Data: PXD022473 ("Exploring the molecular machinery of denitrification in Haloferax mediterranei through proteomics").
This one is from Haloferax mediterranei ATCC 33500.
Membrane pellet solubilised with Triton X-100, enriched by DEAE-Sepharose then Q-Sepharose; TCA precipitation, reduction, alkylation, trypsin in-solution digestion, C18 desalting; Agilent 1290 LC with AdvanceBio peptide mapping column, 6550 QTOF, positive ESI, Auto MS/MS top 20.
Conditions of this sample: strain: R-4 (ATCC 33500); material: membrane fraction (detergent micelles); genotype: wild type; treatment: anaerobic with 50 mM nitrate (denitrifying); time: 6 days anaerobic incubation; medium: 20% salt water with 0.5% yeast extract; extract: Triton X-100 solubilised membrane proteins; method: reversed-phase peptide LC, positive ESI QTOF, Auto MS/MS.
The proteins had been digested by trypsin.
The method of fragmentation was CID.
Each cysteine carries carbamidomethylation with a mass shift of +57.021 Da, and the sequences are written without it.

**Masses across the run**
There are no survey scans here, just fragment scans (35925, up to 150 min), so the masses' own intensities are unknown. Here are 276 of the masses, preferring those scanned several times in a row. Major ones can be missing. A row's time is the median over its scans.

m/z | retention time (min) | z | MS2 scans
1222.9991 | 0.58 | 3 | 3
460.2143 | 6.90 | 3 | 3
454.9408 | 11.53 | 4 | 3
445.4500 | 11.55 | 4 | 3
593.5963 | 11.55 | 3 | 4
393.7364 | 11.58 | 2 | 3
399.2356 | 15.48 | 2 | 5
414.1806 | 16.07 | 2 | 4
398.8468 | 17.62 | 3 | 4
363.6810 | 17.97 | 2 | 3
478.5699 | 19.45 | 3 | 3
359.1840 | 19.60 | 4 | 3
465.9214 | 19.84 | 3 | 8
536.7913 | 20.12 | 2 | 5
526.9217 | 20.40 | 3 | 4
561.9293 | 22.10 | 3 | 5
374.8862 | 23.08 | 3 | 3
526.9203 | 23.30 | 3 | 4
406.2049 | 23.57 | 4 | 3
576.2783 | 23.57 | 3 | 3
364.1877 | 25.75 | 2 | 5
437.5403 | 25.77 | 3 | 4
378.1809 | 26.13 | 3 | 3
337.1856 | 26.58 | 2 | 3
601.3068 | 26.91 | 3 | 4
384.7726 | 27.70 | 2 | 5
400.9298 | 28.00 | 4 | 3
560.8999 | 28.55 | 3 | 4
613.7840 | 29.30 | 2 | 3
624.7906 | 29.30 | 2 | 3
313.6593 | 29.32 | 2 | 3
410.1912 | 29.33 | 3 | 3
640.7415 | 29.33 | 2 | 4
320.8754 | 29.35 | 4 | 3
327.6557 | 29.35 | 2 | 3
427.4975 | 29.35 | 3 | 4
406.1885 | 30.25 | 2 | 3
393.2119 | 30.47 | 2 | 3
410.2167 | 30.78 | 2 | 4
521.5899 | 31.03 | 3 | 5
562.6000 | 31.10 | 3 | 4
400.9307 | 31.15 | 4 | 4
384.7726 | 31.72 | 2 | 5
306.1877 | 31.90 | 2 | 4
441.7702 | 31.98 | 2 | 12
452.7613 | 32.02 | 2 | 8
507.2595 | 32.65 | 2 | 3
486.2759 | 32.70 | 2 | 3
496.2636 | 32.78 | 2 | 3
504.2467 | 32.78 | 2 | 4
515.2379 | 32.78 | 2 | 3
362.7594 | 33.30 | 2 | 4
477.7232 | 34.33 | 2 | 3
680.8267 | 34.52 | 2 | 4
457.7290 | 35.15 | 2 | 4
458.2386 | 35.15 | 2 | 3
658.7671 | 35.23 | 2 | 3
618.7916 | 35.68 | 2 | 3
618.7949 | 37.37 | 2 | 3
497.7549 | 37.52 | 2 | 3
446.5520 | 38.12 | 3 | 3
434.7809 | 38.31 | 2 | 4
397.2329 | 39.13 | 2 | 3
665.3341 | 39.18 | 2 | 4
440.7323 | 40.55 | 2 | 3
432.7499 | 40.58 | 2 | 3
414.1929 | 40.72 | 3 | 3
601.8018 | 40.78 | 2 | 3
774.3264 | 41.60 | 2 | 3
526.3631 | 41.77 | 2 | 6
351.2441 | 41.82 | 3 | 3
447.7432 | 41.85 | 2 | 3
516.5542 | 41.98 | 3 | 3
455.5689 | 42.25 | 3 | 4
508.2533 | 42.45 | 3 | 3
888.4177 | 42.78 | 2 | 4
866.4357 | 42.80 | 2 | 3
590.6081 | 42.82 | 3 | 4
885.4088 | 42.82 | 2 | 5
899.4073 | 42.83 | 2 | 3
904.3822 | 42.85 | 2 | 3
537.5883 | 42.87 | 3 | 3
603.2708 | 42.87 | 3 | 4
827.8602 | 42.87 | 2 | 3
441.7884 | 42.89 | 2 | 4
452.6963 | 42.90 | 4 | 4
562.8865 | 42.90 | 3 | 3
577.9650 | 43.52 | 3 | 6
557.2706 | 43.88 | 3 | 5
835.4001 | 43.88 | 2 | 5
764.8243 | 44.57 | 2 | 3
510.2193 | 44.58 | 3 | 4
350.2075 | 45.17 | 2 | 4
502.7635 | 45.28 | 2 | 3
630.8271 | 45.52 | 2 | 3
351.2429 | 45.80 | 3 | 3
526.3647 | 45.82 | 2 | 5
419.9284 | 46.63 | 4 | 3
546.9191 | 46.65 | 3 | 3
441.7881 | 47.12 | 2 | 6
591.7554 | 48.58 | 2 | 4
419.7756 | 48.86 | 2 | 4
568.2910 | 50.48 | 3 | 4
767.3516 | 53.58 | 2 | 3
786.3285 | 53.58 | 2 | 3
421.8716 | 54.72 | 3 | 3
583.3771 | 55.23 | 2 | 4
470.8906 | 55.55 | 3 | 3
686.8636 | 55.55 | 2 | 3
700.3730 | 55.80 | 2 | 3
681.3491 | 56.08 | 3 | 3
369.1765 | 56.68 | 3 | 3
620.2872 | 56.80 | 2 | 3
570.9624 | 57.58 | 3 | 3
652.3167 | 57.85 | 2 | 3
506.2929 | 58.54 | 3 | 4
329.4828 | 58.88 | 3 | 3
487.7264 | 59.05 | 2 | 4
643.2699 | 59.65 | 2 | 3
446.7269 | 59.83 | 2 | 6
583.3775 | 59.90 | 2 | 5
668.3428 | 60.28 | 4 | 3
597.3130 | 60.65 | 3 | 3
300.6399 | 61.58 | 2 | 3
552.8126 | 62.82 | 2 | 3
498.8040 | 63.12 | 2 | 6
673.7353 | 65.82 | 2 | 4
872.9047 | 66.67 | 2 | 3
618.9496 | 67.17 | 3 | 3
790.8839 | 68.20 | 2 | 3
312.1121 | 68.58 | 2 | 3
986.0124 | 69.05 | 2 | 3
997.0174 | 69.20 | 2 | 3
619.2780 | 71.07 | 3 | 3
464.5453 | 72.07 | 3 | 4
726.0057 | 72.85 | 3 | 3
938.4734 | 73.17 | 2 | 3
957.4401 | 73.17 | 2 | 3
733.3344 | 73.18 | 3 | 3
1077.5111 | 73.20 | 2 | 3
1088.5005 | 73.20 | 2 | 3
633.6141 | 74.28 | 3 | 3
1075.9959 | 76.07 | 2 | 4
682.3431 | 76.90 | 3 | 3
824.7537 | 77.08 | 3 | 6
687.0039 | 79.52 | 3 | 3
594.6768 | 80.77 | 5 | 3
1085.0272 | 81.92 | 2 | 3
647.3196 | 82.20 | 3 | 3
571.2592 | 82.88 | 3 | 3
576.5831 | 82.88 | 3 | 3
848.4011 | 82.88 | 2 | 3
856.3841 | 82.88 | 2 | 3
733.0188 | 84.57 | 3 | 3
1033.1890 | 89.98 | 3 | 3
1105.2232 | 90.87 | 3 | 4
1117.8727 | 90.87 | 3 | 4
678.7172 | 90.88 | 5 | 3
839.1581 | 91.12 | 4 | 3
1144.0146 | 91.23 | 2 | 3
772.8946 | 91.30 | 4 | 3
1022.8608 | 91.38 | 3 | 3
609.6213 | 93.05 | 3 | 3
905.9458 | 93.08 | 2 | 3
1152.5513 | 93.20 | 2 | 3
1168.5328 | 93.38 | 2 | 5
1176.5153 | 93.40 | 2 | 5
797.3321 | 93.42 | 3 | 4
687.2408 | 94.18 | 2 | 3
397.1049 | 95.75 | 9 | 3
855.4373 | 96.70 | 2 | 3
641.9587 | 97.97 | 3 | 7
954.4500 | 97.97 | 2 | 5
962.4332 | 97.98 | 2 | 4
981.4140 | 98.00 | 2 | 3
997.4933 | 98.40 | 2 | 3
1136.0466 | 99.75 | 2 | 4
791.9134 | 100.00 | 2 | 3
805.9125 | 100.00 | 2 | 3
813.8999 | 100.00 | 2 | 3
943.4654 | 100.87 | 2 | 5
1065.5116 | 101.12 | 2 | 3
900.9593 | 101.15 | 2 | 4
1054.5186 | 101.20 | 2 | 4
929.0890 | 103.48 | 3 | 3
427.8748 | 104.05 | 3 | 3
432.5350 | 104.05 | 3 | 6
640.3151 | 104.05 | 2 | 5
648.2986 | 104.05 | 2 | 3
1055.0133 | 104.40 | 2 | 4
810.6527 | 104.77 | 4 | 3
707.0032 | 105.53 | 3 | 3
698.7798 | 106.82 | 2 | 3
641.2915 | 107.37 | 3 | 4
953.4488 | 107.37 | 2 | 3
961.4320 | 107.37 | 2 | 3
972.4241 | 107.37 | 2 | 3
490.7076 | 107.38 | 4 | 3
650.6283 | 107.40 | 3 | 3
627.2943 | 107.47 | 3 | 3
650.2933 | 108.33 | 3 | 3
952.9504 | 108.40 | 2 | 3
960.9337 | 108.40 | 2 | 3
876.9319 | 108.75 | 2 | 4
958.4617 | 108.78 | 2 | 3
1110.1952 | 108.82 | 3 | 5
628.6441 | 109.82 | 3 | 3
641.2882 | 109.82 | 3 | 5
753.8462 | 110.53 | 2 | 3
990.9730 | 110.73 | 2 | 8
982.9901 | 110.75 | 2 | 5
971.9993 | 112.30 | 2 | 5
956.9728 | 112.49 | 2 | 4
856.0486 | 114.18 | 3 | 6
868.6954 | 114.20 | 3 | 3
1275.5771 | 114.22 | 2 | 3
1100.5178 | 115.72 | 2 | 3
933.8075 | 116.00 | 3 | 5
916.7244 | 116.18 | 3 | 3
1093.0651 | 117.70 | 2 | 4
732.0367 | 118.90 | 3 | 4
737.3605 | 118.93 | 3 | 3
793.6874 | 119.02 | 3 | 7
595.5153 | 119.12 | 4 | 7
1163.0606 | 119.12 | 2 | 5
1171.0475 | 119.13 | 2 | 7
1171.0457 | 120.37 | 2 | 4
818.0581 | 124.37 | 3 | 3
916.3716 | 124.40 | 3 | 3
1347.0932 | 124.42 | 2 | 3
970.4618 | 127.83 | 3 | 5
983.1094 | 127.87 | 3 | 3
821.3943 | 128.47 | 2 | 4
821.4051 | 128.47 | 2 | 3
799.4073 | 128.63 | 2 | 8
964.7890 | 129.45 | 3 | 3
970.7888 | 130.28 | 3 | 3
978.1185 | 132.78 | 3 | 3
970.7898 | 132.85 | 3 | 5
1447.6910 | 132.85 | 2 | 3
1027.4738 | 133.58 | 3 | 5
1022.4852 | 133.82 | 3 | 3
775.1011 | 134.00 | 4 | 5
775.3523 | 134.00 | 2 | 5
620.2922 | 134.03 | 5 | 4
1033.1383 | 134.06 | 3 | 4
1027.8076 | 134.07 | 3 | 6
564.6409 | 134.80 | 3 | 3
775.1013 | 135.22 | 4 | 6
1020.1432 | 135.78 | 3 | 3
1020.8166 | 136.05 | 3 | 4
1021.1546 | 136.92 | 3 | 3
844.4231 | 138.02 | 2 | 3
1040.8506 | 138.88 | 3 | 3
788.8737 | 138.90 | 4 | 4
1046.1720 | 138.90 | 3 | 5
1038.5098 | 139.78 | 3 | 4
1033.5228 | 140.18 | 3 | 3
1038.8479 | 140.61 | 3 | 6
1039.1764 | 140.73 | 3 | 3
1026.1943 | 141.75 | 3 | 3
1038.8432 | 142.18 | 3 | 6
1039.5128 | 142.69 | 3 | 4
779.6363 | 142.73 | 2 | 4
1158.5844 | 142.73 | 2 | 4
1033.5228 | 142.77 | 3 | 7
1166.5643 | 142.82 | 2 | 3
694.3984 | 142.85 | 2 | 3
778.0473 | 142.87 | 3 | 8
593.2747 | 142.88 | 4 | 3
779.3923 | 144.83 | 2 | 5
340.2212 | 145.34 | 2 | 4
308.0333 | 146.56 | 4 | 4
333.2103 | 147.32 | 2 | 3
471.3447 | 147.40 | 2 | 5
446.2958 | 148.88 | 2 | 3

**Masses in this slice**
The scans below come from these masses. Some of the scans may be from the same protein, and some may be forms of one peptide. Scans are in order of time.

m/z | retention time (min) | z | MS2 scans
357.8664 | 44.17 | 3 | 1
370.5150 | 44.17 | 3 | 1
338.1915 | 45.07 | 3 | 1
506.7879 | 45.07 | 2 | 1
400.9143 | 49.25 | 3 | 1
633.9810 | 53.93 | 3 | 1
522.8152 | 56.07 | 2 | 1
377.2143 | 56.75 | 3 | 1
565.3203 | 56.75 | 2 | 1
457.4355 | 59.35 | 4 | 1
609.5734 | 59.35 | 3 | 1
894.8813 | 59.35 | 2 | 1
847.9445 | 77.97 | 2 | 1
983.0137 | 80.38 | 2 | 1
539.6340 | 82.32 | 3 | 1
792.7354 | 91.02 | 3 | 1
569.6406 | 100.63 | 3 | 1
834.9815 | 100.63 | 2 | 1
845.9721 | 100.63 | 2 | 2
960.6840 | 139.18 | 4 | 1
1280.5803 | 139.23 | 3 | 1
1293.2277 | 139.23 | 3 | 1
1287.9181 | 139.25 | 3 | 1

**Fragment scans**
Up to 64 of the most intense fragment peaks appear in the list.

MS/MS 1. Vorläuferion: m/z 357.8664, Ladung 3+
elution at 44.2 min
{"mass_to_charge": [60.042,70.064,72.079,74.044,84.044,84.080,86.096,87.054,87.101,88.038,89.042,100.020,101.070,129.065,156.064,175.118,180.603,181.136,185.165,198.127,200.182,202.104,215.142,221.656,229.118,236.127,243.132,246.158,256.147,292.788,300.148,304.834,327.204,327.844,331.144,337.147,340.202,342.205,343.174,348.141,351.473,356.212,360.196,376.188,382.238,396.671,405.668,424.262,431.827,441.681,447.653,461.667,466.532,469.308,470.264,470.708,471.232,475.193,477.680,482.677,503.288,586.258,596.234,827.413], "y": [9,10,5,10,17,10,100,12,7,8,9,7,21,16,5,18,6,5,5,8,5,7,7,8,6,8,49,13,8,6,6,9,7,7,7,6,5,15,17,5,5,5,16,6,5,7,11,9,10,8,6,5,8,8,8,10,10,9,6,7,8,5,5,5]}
Interpreted peaks: y1 +R = 175.118, y2 +A = 246.158, y3 +N = 360.196, y3^2 = 180.603, b2 +LE = 243.132, b3 +I = 356.212, b4 +L = 469.308, y3-NH3 = 343.174, y4-NH3 = 471.232, y5-NH3 = 586.258, a2 = 215.142, imm. E-H2O = 84.044, imm. L/I = 86.096, imm. N = 87.054, imm. D = 88.038, imm. Q = 101.070, imm. L/I isotope = 87.101
Proposed sequence: LEILDQNAR (prob. 99%)

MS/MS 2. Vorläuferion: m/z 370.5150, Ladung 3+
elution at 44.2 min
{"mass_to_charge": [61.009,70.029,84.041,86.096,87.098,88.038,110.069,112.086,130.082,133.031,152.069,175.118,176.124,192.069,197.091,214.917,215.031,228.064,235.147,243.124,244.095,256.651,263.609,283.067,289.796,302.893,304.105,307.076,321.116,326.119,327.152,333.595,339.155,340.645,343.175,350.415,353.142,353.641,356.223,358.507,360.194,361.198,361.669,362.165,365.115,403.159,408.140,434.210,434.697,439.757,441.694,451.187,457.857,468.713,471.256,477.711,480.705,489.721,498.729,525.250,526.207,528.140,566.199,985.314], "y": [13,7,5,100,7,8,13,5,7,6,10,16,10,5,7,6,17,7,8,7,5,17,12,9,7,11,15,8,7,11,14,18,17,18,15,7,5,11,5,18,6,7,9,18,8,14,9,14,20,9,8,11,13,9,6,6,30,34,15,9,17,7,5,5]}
Interpreted peaks: -
Proposed sequence: unknown

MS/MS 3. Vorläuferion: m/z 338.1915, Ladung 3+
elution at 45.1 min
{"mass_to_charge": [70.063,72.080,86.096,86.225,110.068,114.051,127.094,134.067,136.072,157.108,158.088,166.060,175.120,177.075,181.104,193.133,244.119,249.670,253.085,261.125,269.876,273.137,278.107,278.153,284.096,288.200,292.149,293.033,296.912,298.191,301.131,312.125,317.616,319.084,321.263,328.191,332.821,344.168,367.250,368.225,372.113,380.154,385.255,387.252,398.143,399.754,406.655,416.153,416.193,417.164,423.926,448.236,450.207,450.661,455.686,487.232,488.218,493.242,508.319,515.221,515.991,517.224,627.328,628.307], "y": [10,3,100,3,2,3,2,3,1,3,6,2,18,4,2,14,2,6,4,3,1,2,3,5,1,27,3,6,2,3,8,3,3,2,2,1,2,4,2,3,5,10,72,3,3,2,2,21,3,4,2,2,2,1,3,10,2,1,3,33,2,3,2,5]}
Interpreted peaks: y1 +R = 175.120, y2 +L = 288.200, y3 +P = 385.255, y3^2 = 193.133, y4^2 +L = 249.670, b2 +YH = 301.131, b3 +D = 416.153, b4 +V = 515.221, b5 +L = 628.307, y1-H2O = 157.108, y3-NH3 = 368.225, b3-H2O = 398.143, a2 = 273.137, a4 = 487.232, imm. P = 70.063, imm. V = 72.080, imm. L/I = 86.096
Proposed sequence: YHDVLPLR (prob. 99%)

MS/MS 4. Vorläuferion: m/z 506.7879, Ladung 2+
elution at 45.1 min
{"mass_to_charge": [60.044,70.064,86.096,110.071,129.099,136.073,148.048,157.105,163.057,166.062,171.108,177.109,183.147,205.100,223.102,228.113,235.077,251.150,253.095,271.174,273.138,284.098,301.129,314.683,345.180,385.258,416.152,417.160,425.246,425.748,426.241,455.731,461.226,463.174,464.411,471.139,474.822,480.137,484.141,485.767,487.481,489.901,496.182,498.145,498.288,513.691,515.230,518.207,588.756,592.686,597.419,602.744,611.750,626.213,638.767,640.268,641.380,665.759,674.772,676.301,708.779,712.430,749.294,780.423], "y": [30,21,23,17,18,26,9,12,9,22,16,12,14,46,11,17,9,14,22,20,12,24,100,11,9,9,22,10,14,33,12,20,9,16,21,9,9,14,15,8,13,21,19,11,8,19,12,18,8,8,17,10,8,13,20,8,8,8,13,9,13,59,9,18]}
Same neutral mass as scan 3, in a different charge state and at about the same time. The peaks in common include that scan's b2, b3, b4 and y3.
Interpreted peaks: y3 +PLR = 385.258, y5 +VL = 597.419, y6 +D = 712.430, y7^2 +H = 425.246, b2 +YH = 301.129, b3 +D = 416.152, b4 +V = 515.230, y2-NH3 = 271.174, a2 = 273.138, imm. P = 70.064, imm. L/I = 86.096, imm. H = 110.071, imm. Y = 136.073
Proposed sequence: YHDVLPLR (prob. 90%)

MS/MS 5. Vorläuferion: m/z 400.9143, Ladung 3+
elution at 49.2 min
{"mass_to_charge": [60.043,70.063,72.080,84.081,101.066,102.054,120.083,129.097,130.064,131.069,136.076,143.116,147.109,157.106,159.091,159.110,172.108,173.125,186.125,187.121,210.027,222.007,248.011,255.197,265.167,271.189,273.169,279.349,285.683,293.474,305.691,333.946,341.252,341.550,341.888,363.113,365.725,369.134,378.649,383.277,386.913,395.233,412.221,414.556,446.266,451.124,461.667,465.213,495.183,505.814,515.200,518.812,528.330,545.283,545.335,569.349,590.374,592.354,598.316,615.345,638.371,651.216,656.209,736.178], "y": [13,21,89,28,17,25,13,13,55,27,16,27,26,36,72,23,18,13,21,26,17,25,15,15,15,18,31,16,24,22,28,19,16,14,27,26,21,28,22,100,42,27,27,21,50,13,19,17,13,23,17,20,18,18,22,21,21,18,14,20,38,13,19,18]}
Interpreted peaks: y1 +K = 147.109, y3 +K(carb)Q = 446.266, y4 +V = 545.335, y4^2 = 273.169, b3 +RLL = 383.277, b4 +W = 569.349, y5-NH3 = 615.345, b5-H2O = 638.371, prec-NH3^3 = 395.233, imm. S = 60.043, imm. V = 72.080, imm. K-NH3 = 84.081, imm. W = 159.091
Proposed sequence: RLLWSVK(carb)QK (prob. 55%); RLLWSVKQK(carb) (prob. 25%)

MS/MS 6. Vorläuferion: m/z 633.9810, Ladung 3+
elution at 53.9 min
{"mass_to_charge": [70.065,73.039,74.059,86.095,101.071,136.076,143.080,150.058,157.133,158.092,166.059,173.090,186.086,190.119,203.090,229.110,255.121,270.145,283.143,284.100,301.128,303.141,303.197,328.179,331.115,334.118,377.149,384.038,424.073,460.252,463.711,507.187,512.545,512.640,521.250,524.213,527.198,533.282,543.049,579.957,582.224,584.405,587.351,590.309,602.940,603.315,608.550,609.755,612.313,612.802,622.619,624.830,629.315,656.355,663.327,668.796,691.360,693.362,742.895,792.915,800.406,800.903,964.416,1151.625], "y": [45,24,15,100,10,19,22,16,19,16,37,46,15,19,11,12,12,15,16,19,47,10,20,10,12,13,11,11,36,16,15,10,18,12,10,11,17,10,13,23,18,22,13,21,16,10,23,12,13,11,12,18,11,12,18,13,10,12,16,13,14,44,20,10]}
Interpreted peaks: y4 = 460.252, y12^2 = 693.362, y13^2 +V = 742.895, y14^2 +D = 800.406, b2 +YH = 301.128, b11^2 = 663.327, y1-NH3 = 158.092, imm. P = 70.065, imm. L/I = 86.095, imm. Y = 136.076
Proposed sequence: YHDVLPLRDTDDLGDR (prob. 70%)

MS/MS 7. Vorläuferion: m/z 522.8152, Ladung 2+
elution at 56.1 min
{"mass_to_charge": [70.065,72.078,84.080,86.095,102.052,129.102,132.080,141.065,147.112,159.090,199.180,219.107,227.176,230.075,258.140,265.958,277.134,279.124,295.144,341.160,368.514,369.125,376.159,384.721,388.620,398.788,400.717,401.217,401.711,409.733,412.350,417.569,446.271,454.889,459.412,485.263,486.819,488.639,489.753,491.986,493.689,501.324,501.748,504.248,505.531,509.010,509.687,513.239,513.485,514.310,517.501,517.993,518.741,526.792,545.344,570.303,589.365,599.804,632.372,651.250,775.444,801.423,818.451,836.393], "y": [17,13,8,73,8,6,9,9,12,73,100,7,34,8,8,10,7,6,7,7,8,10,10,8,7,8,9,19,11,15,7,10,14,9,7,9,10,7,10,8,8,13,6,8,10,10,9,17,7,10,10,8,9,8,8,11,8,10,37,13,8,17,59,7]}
Interpreted peaks: y1 +K = 147.112, y3 +K(carb)Q = 446.271, y4 +V = 545.344, y5 +S = 632.372, y6 +W = 818.451, y6^2 = 409.733, b2 +LL = 227.176, y1-H2O = 129.102, y6-NH3 = 801.423, y6-NH3^2 = 401.217, a2 = 199.180, imm. K-NH3 = 84.080, imm. L/I = 86.095, imm. W = 159.090
Proposed sequence: LLWSVK(carb)QK (prob. 90%)

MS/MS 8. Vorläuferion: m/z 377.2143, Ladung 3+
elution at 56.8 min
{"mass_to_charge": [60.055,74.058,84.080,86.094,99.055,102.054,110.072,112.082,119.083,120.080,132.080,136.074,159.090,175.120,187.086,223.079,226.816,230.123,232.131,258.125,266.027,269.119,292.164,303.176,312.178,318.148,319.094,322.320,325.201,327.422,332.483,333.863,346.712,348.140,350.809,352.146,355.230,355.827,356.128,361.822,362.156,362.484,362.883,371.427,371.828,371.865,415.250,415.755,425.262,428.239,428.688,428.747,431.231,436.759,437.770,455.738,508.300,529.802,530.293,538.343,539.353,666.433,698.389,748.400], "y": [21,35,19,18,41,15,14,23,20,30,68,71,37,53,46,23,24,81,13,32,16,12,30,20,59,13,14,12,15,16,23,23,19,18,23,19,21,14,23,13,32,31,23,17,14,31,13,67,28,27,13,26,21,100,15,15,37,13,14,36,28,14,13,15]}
Interpreted peaks: y1 +R = 175.120, y2 +H = 312.178, y3 +I = 425.262, y4 +L = 538.343, y5^2 +K(carb) = 355.230, y6^2 +Y = 436.759, y7^2 +W = 529.802, b2 +AW = 258.125, y5-NH3^2 = 346.712, y6-NH3^2 = 428.239, imm. L/I = 86.094, imm. H = 110.072, imm. Y = 136.074, imm. W = 159.090
Proposed sequence: AWYK(carb)LIHR (prob. 85%)

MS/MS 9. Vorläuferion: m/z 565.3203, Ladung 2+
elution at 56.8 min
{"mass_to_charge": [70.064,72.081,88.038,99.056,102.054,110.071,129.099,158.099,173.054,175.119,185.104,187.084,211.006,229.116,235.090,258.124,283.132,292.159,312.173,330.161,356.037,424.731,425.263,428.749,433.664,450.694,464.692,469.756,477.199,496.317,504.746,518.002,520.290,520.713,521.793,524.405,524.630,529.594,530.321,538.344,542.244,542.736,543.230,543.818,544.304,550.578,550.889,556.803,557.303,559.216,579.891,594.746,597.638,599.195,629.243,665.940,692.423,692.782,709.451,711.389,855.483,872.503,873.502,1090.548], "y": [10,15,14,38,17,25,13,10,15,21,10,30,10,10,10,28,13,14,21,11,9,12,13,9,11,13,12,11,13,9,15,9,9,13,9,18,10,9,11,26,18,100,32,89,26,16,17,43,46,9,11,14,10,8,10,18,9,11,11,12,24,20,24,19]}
The same neutral mass as scan 8, in a different charge state and at about the same time. Shared peaks include that scan's b2, y1, y2, y3 and y4.
Interpreted peaks: y1 +R = 175.119, y2 +H = 312.173, y3 +I = 425.263, y4 +L = 538.344, y5 +K(carb) = 709.451, y6 +Y = 872.503, b2 +AW = 258.124, y5-NH3 = 692.423, y6-NH3 = 855.483, b7-NH3^2 = 469.756, prec-NH3^2 = 556.803, imm. H = 110.071, prec-NH3^2 isotope = 557.303
Proposed sequence: AWYK(carb)LIHR (prob. 90%)

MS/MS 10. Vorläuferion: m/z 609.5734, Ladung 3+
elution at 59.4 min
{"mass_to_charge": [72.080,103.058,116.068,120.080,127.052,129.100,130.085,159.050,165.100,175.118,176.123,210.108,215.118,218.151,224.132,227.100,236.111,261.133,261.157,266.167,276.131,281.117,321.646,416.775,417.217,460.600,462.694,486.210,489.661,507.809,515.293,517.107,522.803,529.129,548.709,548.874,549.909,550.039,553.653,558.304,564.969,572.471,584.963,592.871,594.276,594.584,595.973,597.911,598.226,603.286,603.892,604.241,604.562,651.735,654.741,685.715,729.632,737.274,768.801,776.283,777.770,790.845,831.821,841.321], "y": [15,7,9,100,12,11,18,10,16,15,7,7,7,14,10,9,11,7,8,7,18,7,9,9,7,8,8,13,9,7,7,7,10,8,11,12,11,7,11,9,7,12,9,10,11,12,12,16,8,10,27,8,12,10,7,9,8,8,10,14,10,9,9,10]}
Interpreted peaks: y2 +AK = 218.151, y8^2 = 548.709, y10^2 +PD = 654.741, y12^2 +EN = 776.283, b2 +FQ = 276.131, y1-H2O = 129.100, y1-NH3 = 130.085, prec-NH3^3 = 603.892, imm. F = 120.080
Proposed sequence: FQENPDEFQECFAK + a calcium ion in place of two protons (+37.947 Da) (site open) (prob. 25%)

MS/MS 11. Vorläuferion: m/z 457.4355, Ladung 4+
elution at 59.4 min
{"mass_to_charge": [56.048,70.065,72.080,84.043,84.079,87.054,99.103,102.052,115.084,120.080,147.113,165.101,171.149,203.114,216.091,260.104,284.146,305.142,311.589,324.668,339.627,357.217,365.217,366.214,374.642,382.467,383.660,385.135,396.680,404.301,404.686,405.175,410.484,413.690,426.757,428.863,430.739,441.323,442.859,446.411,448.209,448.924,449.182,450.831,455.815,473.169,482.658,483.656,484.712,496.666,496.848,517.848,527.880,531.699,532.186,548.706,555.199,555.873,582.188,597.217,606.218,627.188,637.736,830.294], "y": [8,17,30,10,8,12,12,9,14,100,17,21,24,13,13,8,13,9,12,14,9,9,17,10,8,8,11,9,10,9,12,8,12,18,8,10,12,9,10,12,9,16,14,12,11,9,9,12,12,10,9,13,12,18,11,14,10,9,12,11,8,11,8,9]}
Interpreted peaks: -
Proposed sequence: unassigned

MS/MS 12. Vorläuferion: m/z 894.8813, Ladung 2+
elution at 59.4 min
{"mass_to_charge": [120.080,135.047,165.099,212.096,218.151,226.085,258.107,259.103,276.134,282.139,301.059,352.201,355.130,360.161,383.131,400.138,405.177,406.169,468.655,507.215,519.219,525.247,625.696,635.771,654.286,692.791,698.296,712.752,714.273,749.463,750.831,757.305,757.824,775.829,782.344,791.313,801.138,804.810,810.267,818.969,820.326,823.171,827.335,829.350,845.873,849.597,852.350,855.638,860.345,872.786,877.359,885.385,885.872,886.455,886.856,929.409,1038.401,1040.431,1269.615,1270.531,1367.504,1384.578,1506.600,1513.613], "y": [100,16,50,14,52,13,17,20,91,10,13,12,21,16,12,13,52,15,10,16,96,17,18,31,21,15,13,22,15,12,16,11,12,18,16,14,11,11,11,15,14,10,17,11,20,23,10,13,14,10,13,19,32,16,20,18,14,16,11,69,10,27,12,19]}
Interpreted peaks: y2 +AK = 218.151, y4 +CF = 525.247, y5 +E = 654.286, y6 +Q = 782.344, y7 +F = 929.409, y10 +PDE = 1270.531, y10^2 = 635.771, y11 +N = 1384.578, y11^2 = 692.791, y12 +E = 1513.613, y12^2 = 757.305, b2 +FQ = 276.134, b3 +E = 405.177, b4 +N = 519.219, b7 +PDE = 860.345, y8-H2O = 1040.431, b2-NH3 = 259.103, b6-NH3 = 714.273, prec-H2O^2 = 885.872, internal-QE = 258.107, imm. F = 120.080
Proposed sequence: FQENPDEFQECFAK (prob. 99%)

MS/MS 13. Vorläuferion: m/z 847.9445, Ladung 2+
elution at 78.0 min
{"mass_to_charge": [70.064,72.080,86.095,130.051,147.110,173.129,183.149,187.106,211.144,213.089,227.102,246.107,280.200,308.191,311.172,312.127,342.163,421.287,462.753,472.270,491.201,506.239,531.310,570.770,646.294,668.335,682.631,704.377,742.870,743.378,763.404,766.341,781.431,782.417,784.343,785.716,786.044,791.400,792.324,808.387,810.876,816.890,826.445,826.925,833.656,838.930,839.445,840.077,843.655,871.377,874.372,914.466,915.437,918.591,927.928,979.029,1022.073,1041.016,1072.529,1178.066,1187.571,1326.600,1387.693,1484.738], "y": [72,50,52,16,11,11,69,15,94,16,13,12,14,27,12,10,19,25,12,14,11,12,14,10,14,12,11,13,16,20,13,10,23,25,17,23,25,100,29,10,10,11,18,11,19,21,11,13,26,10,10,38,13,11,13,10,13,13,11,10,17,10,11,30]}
Interpreted peaks: y1 +K = 147.110, y8 = 914.466, y10 +SW = 1187.571, y12 +IS = 1387.693, y13 +P = 1484.738, y13^2 = 742.870, y14^2 +P = 791.400, b2 +LP = 211.144, b3 +P = 308.191, b4 +I = 421.287, b7 +SSW = 781.431, b7-H2O = 763.404, a2 = 183.149, a3 = 280.200, prec-H2O^2 = 838.930, internal-PD = 213.089, imm. P = 70.064, imm. V = 72.080, imm. L/I = 86.095, y13^2 isotope = 743.378
Proposed sequence: LPPISSWPDNVNLDK (prob. 99%)

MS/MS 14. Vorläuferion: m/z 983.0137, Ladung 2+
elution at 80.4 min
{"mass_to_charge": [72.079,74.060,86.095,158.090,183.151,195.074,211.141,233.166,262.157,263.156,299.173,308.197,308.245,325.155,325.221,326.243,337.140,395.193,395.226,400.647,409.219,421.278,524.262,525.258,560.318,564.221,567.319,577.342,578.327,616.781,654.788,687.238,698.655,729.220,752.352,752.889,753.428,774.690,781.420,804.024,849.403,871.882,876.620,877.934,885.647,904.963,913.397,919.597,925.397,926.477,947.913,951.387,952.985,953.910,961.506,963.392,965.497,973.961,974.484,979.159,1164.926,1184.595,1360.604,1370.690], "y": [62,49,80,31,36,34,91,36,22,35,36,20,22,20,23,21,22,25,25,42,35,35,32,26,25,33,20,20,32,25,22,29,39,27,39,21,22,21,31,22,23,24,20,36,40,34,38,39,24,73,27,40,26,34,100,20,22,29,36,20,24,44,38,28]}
Interpreted peaks: y10 = 1184.595, y11 +W = 1370.690, y15^2 = 877.934, y16^2 +P = 926.477, b2 +LP = 211.141, b3 +P = 308.197, b4 +I = 421.278, b7 +SSW = 781.420, y1-NH3 = 158.090, b6-H2O = 577.342, a2 = 183.151, a7 = 753.428, prec-NH3^2 = 974.484, internal-PPIS = 395.226, imm. V = 72.079, imm. L/I = 86.095
Proposed sequence: LPPISSWPDNVNLDK(carb)AR (prob. 35%)

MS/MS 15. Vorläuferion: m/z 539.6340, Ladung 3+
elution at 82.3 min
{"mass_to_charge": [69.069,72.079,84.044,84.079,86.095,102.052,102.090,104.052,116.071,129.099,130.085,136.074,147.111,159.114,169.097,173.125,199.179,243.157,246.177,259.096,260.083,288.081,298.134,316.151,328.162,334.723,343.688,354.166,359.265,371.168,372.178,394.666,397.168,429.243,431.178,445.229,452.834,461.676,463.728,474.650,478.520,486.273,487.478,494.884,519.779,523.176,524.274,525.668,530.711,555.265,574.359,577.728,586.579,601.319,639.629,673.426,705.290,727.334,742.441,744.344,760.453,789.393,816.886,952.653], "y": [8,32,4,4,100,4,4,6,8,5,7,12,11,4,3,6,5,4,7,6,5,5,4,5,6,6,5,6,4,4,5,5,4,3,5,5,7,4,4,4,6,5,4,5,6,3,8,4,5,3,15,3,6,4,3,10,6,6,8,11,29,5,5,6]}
Interpreted peaks: y1 +K = 147.111, y2 +V = 246.177, y3 +L = 359.265, y5 +SQ = 574.359, y6 +V = 673.426, y7 +S = 760.453, b2 +EE = 259.096, b3 +I = 372.178, b7 = 744.344, y1-NH3 = 130.085, y7-H2O = 742.441, y9-NH3^2 = 486.273, b3-H2O = 354.166, b5-H2O = 524.274, internal-SDL = 316.151, imm. V = 72.079, imm. E-H2O = 84.044, imm. L/I = 86.095
Proposed sequence: EEILGSDLSVSQLVK (prob. 99%)

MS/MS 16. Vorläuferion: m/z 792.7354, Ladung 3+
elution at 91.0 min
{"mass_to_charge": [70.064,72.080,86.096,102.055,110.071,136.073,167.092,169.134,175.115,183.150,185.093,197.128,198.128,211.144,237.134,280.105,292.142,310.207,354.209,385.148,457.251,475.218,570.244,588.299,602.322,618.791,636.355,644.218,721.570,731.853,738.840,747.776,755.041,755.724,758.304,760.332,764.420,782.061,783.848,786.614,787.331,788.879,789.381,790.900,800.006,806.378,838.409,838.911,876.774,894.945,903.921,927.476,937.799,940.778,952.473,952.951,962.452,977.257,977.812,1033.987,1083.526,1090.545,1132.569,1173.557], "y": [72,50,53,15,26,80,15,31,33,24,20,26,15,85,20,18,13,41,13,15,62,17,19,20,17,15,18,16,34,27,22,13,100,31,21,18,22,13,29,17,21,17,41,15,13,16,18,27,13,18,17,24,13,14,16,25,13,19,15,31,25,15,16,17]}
Interpreted peaks: y4 = 457.251, y7 +GHL = 764.420, y8 +Y = 927.476, y9 +Y = 1090.545, y10^2 +I = 602.322, y13^2 +DEE = 788.879, y14^2 +V = 838.409, y15^2 +L = 894.945, y16^2 +D = 952.473, y17^2 +Y = 1033.987, y18^2 +V = 1083.526, y19^3 +P = 755.041, b2 +IP = 211.144, b3 +V = 310.207, b5 +YD = 588.299, b10 = 1173.557, b15^2 = 903.921, a2 = 183.150, internal-PV-CO = 169.134, internal-PV = 197.128, internal-PVYD = 475.218, imm. P = 70.064, imm. V = 72.080, imm. L/I = 86.096, imm. E = 102.055, imm. H = 110.071, imm. Y = 136.073, y14^2 isotope = 838.911
Proposed sequence: IPVYDLVDEEIYYGHLPANR (prob. 99%)

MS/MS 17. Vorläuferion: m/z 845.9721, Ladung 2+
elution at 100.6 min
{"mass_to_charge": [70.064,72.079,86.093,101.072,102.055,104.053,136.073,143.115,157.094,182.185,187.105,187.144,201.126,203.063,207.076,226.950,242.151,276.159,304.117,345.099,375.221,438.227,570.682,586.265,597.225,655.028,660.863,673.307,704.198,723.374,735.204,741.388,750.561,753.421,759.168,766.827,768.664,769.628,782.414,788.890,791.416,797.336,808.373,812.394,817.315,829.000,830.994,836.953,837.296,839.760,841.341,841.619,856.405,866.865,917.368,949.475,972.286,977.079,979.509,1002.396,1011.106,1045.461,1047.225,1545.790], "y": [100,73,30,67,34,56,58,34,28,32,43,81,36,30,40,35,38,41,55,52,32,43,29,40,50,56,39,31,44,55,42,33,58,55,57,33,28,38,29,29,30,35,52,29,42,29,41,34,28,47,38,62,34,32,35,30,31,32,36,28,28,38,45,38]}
Interpreted peaks: -
Proposed sequence: no confident match

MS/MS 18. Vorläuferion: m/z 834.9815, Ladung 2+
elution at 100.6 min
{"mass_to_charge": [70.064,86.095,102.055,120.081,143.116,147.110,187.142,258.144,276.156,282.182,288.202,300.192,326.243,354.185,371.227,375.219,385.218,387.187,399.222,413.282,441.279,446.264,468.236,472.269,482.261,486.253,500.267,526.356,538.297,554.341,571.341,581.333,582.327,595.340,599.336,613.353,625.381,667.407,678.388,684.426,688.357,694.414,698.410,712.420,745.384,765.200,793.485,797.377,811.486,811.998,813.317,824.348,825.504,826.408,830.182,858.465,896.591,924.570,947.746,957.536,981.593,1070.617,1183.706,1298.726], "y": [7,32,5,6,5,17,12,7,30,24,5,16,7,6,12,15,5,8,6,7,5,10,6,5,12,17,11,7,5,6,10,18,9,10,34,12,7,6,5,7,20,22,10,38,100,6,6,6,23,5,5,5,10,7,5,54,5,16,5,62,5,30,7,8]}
Interpreted peaks: y1 +K = 147.110, y2 +E = 276.156, y3 +V = 375.219, y4 +A = 446.264, y7 +GNA = 688.357, y8 +G = 745.384, y9 +L = 858.465, y10 +V = 957.536, y11 +I = 1070.617, y12 +L = 1183.706, y13 +D = 1298.726, b3 +VSL = 300.192, b4 +A = 371.227, b5 +D = 486.253, b6 +L = 599.336, b7 +I = 712.420, b8 +V = 811.486, b9 +L = 924.570, b10 +G = 981.593, y2-H2O = 258.144, y5-NH3 = 500.267, b3-H2O = 282.182, b6-H2O = 581.333, b7-H2O = 694.414, b8-H2O = 793.485, a6 = 571.341, a7 = 684.426, internal-LIV = 326.243, internal-SLAD = 387.187, imm. L/I = 86.095, imm. E = 102.055
Proposed sequence: VSLADLIVLGGNAAVEK (prob. 99%)

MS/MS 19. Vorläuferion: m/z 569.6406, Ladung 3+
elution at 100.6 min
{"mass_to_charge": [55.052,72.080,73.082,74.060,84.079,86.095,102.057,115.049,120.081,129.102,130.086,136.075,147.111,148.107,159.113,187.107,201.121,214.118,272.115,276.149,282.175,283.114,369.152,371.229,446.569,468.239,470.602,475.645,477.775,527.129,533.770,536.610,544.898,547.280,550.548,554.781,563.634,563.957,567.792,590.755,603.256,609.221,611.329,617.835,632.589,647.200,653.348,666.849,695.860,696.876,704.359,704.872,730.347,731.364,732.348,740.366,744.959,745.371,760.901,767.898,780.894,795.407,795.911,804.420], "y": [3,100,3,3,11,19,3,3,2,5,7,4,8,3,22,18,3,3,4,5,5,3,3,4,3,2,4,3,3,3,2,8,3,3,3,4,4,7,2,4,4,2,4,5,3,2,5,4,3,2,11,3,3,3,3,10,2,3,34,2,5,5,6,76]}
Interpreted peaks: -
Proposed sequence: unassigned

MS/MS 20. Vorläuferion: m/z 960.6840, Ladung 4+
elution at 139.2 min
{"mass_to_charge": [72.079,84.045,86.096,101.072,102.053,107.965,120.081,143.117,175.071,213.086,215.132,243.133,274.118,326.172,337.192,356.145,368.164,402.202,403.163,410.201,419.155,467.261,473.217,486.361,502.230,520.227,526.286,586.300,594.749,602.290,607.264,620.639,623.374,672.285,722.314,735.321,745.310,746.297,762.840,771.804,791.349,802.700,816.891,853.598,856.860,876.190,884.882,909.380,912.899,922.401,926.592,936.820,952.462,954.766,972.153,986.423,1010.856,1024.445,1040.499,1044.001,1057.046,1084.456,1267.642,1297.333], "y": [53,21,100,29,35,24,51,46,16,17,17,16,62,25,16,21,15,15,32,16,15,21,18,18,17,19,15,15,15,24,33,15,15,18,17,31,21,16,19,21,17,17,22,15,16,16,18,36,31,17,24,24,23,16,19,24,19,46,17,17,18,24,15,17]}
Interpreted peaks: y4 = 520.227, y5 +S = 607.264, y6 +Q = 735.321, y6^2 = 368.164, y8 +SS = 909.380, y13^2 = 771.804, y15^2 +GI = 856.860, b2 +SW = 274.118, b3 +E = 403.163, b4 +V = 502.230, b6 +NE = 745.310, y19-NH3^2 = 1084.456, internal-EPE = 356.145, imm. V = 72.079, imm. E-H2O = 84.045, imm. L/I = 86.096, imm. Q = 101.072, imm. E = 102.053, imm. F = 120.081
Proposed sequence: SWEVNEPEELETVLETLEGIQDEFNSSQSDETR (prob. 90%)

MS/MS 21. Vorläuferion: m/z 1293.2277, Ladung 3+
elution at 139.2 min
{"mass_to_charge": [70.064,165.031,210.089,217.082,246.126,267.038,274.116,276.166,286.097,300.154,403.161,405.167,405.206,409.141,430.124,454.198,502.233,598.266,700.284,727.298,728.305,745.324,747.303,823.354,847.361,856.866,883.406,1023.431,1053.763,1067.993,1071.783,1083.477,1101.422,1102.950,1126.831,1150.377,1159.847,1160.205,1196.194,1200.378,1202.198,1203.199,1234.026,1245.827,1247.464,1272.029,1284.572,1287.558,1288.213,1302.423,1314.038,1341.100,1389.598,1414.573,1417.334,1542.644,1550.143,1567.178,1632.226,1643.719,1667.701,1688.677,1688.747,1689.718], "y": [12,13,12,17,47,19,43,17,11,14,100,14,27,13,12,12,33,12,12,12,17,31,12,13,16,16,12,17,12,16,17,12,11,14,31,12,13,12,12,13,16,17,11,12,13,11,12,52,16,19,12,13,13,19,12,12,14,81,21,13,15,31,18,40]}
Interpreted peaks: y2 +TR = 276.166, y3 +E = 405.206, y9 = 1023.431, y12 +DEF = 1414.573, y13 +Q = 1542.644, y15^2 +GI = 856.866, y24^2 = 1389.598, y27^2 +PEE = 1567.178, y29^2 +NE = 1688.747, b2 +SW = 274.116, b3 +E = 403.161, b4 +V = 502.233, b6 +NE = 745.324, y19-H2O^2 = 1102.950, b5-H2O = 598.266, b6-H2O = 727.298, a2 = 246.126, prec-NH3^3 = 1287.558, internal-LEG = 300.154, imm. P = 70.064
Proposed sequence: SWEVNEPEELETVLETLEGIQDEFNSSQSDETR with a calcium ion in place of two protons (+37.947 Da); the site is not settled (prob. 40%)

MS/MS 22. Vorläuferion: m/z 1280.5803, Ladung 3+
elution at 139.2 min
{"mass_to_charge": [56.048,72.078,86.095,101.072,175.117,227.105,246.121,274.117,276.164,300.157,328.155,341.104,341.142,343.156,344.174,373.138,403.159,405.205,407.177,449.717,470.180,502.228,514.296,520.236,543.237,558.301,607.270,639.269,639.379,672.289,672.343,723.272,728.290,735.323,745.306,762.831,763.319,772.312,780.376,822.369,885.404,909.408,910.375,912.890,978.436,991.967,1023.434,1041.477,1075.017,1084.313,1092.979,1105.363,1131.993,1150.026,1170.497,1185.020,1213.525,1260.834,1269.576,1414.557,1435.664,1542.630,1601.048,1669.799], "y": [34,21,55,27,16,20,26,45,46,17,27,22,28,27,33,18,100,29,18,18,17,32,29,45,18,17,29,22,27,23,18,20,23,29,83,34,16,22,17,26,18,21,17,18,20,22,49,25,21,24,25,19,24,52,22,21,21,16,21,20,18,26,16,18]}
The same neutral mass as scan 20, in a different charge state and at about the same time. Recurring here: that scan's b2, b3, b4, b6, y4, y5 and y6.
Interpreted peaks: y1 +R = 175.117, y2 +T = 276.164, y3 +E = 405.205, y4 +D = 520.236, y5 +S = 607.270, y6 +Q = 735.323, y7 +S = 822.369, y8 +S = 909.408, y9 +N = 1023.434, y10 +F = 1170.497, y12 +DE = 1414.557, y13 +Q = 1542.630, y19^2 = 1092.979, b2 +SW = 274.117, b3 +E = 403.159, b4 +V = 502.228, b6 +NE = 745.306, b10 = 1213.525, y13-NH3^2 = 763.319, y16-NH3^2 = 912.890, b6-NH3 = 728.290, a2 = 246.121, internal-NEP = 341.142, imm. V = 72.078, imm. L/I = 86.095, imm. Q = 101.072
Proposed sequence: SWEVNEPEELETVLETLEGIQDEFNSSQSDETR (prob. 99%)

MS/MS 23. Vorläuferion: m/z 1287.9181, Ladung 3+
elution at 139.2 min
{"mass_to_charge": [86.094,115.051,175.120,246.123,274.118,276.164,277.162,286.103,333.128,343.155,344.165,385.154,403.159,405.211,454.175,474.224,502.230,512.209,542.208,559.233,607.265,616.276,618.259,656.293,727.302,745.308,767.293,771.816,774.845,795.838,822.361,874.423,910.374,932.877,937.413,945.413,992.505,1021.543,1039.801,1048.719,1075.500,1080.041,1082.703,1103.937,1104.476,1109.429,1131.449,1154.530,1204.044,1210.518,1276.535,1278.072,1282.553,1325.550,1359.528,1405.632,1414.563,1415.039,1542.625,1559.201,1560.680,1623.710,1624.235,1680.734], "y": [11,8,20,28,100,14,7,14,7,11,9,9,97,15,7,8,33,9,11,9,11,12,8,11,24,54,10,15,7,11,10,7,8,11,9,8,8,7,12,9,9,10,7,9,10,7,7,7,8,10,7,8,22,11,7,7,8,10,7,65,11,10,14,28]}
Interpreted peaks: y1 +R = 175.120, y2 +T = 276.164, y3 +E = 405.211, y5 +SD = 607.265, y7 +SQ = 822.361, y12 = 1414.563, y13 +Q = 1542.625, y13^2 = 771.816, y27^2 = 1559.201, y28^2 +E = 1623.710, y29^2 +N = 1680.734, b2 +SW = 274.118, b3 +E = 403.159, b4 +V = 502.230, b5 +N = 616.276, b6 +E = 745.308, b3-H2O = 385.154, b6-H2O = 727.302, a2 = 246.123, imm. L/I = 86.094
Proposed sequence: SWEVNEPEELETVLETLEGIQDEFNSSQSDETR with a sodium ion in place of a proton (+21.982 Da) (unlocalised) (prob. 40%)

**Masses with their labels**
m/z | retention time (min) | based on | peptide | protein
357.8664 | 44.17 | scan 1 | LEILDQNAR | perA
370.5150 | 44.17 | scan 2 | unknown | -
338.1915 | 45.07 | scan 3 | YHDVLPLR | dapD
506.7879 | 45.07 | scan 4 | YHDVLPLR | dapD
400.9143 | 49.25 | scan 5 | RLLWSVK(carb)QK (site uncertain) | perA
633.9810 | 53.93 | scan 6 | YHDVLPLRDTDDLGDR (uncertain) | dapD, if the peptide is right
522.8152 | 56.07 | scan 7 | LLWSVK(carb)QK | perA
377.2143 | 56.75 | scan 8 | AWYK(carb)LIHR | perA
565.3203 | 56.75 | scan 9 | AWYK(carb)LIHR | perA
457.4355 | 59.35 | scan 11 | unknown | -
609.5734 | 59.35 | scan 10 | FQENPDEFQECFAK, carrying a calcium ion in place of two protons (+37.947 Da) at an undetermined site (only a guess) | perA, if the peptide is right
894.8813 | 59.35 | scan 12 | FQENPDEFQECFAK | perA
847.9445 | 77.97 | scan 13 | LPPISSWPDNVNLDK | perA
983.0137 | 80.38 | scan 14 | LPPISSWPDNVNLDK(carb)AR (only a guess) | perA, if the peptide is right
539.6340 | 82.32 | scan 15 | EEILGSDLSVSQLVK | perA
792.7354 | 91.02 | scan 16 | IPVYDLVDEEIYYGHLPANR | dapD
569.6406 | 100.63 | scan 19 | unknown | -
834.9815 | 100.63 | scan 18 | VSLADLIVLGGNAAVEK | perA
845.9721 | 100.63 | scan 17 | unknown | -
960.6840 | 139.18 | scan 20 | SWEVNEPEELETVLETLEGIQDEFNSSQSDETR | perA
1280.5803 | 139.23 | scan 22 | SWEVNEPEELETVLETLEGIQDEFNSSQSDETR | perA
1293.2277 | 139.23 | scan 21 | SWEVNEPEELETVLETLEGIQDEFNSSQSDETR with a calcium ion in place of two protons (+37.947 Da); the site is not settled (only a guess) | perA, if the peptide is right
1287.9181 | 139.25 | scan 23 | SWEVNEPEELETVLETLEGIQDEFNSSQSDETR and a sodium ion in place of a proton (+21.982 Da), position not fixed by the fragments (only a guess) | perA, if the peptide is right

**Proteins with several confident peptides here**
- Scans 1, 5, 7, 8, 9, 12, 13, 15, 18, 20 and 22: 9 peptides of Catalase-peroxidase (perA, I3R5Q4). These scans cover residues 15-23, 99-113, 116-124, 371-392, 434-448 and 478-527 of its 714 residues. Scans 10, 14, 21 and 23 may belong here too.
- Scans 3, 4 and 16: 2 peptides of 2,3,4,5-tetrahydropyridine-2,6-carboxylate N-succinyltransferase (dapD, I3R3L3). These scans cover residues 86-93 and 214-233 of its 280 residues. Scan 6 may belong here too.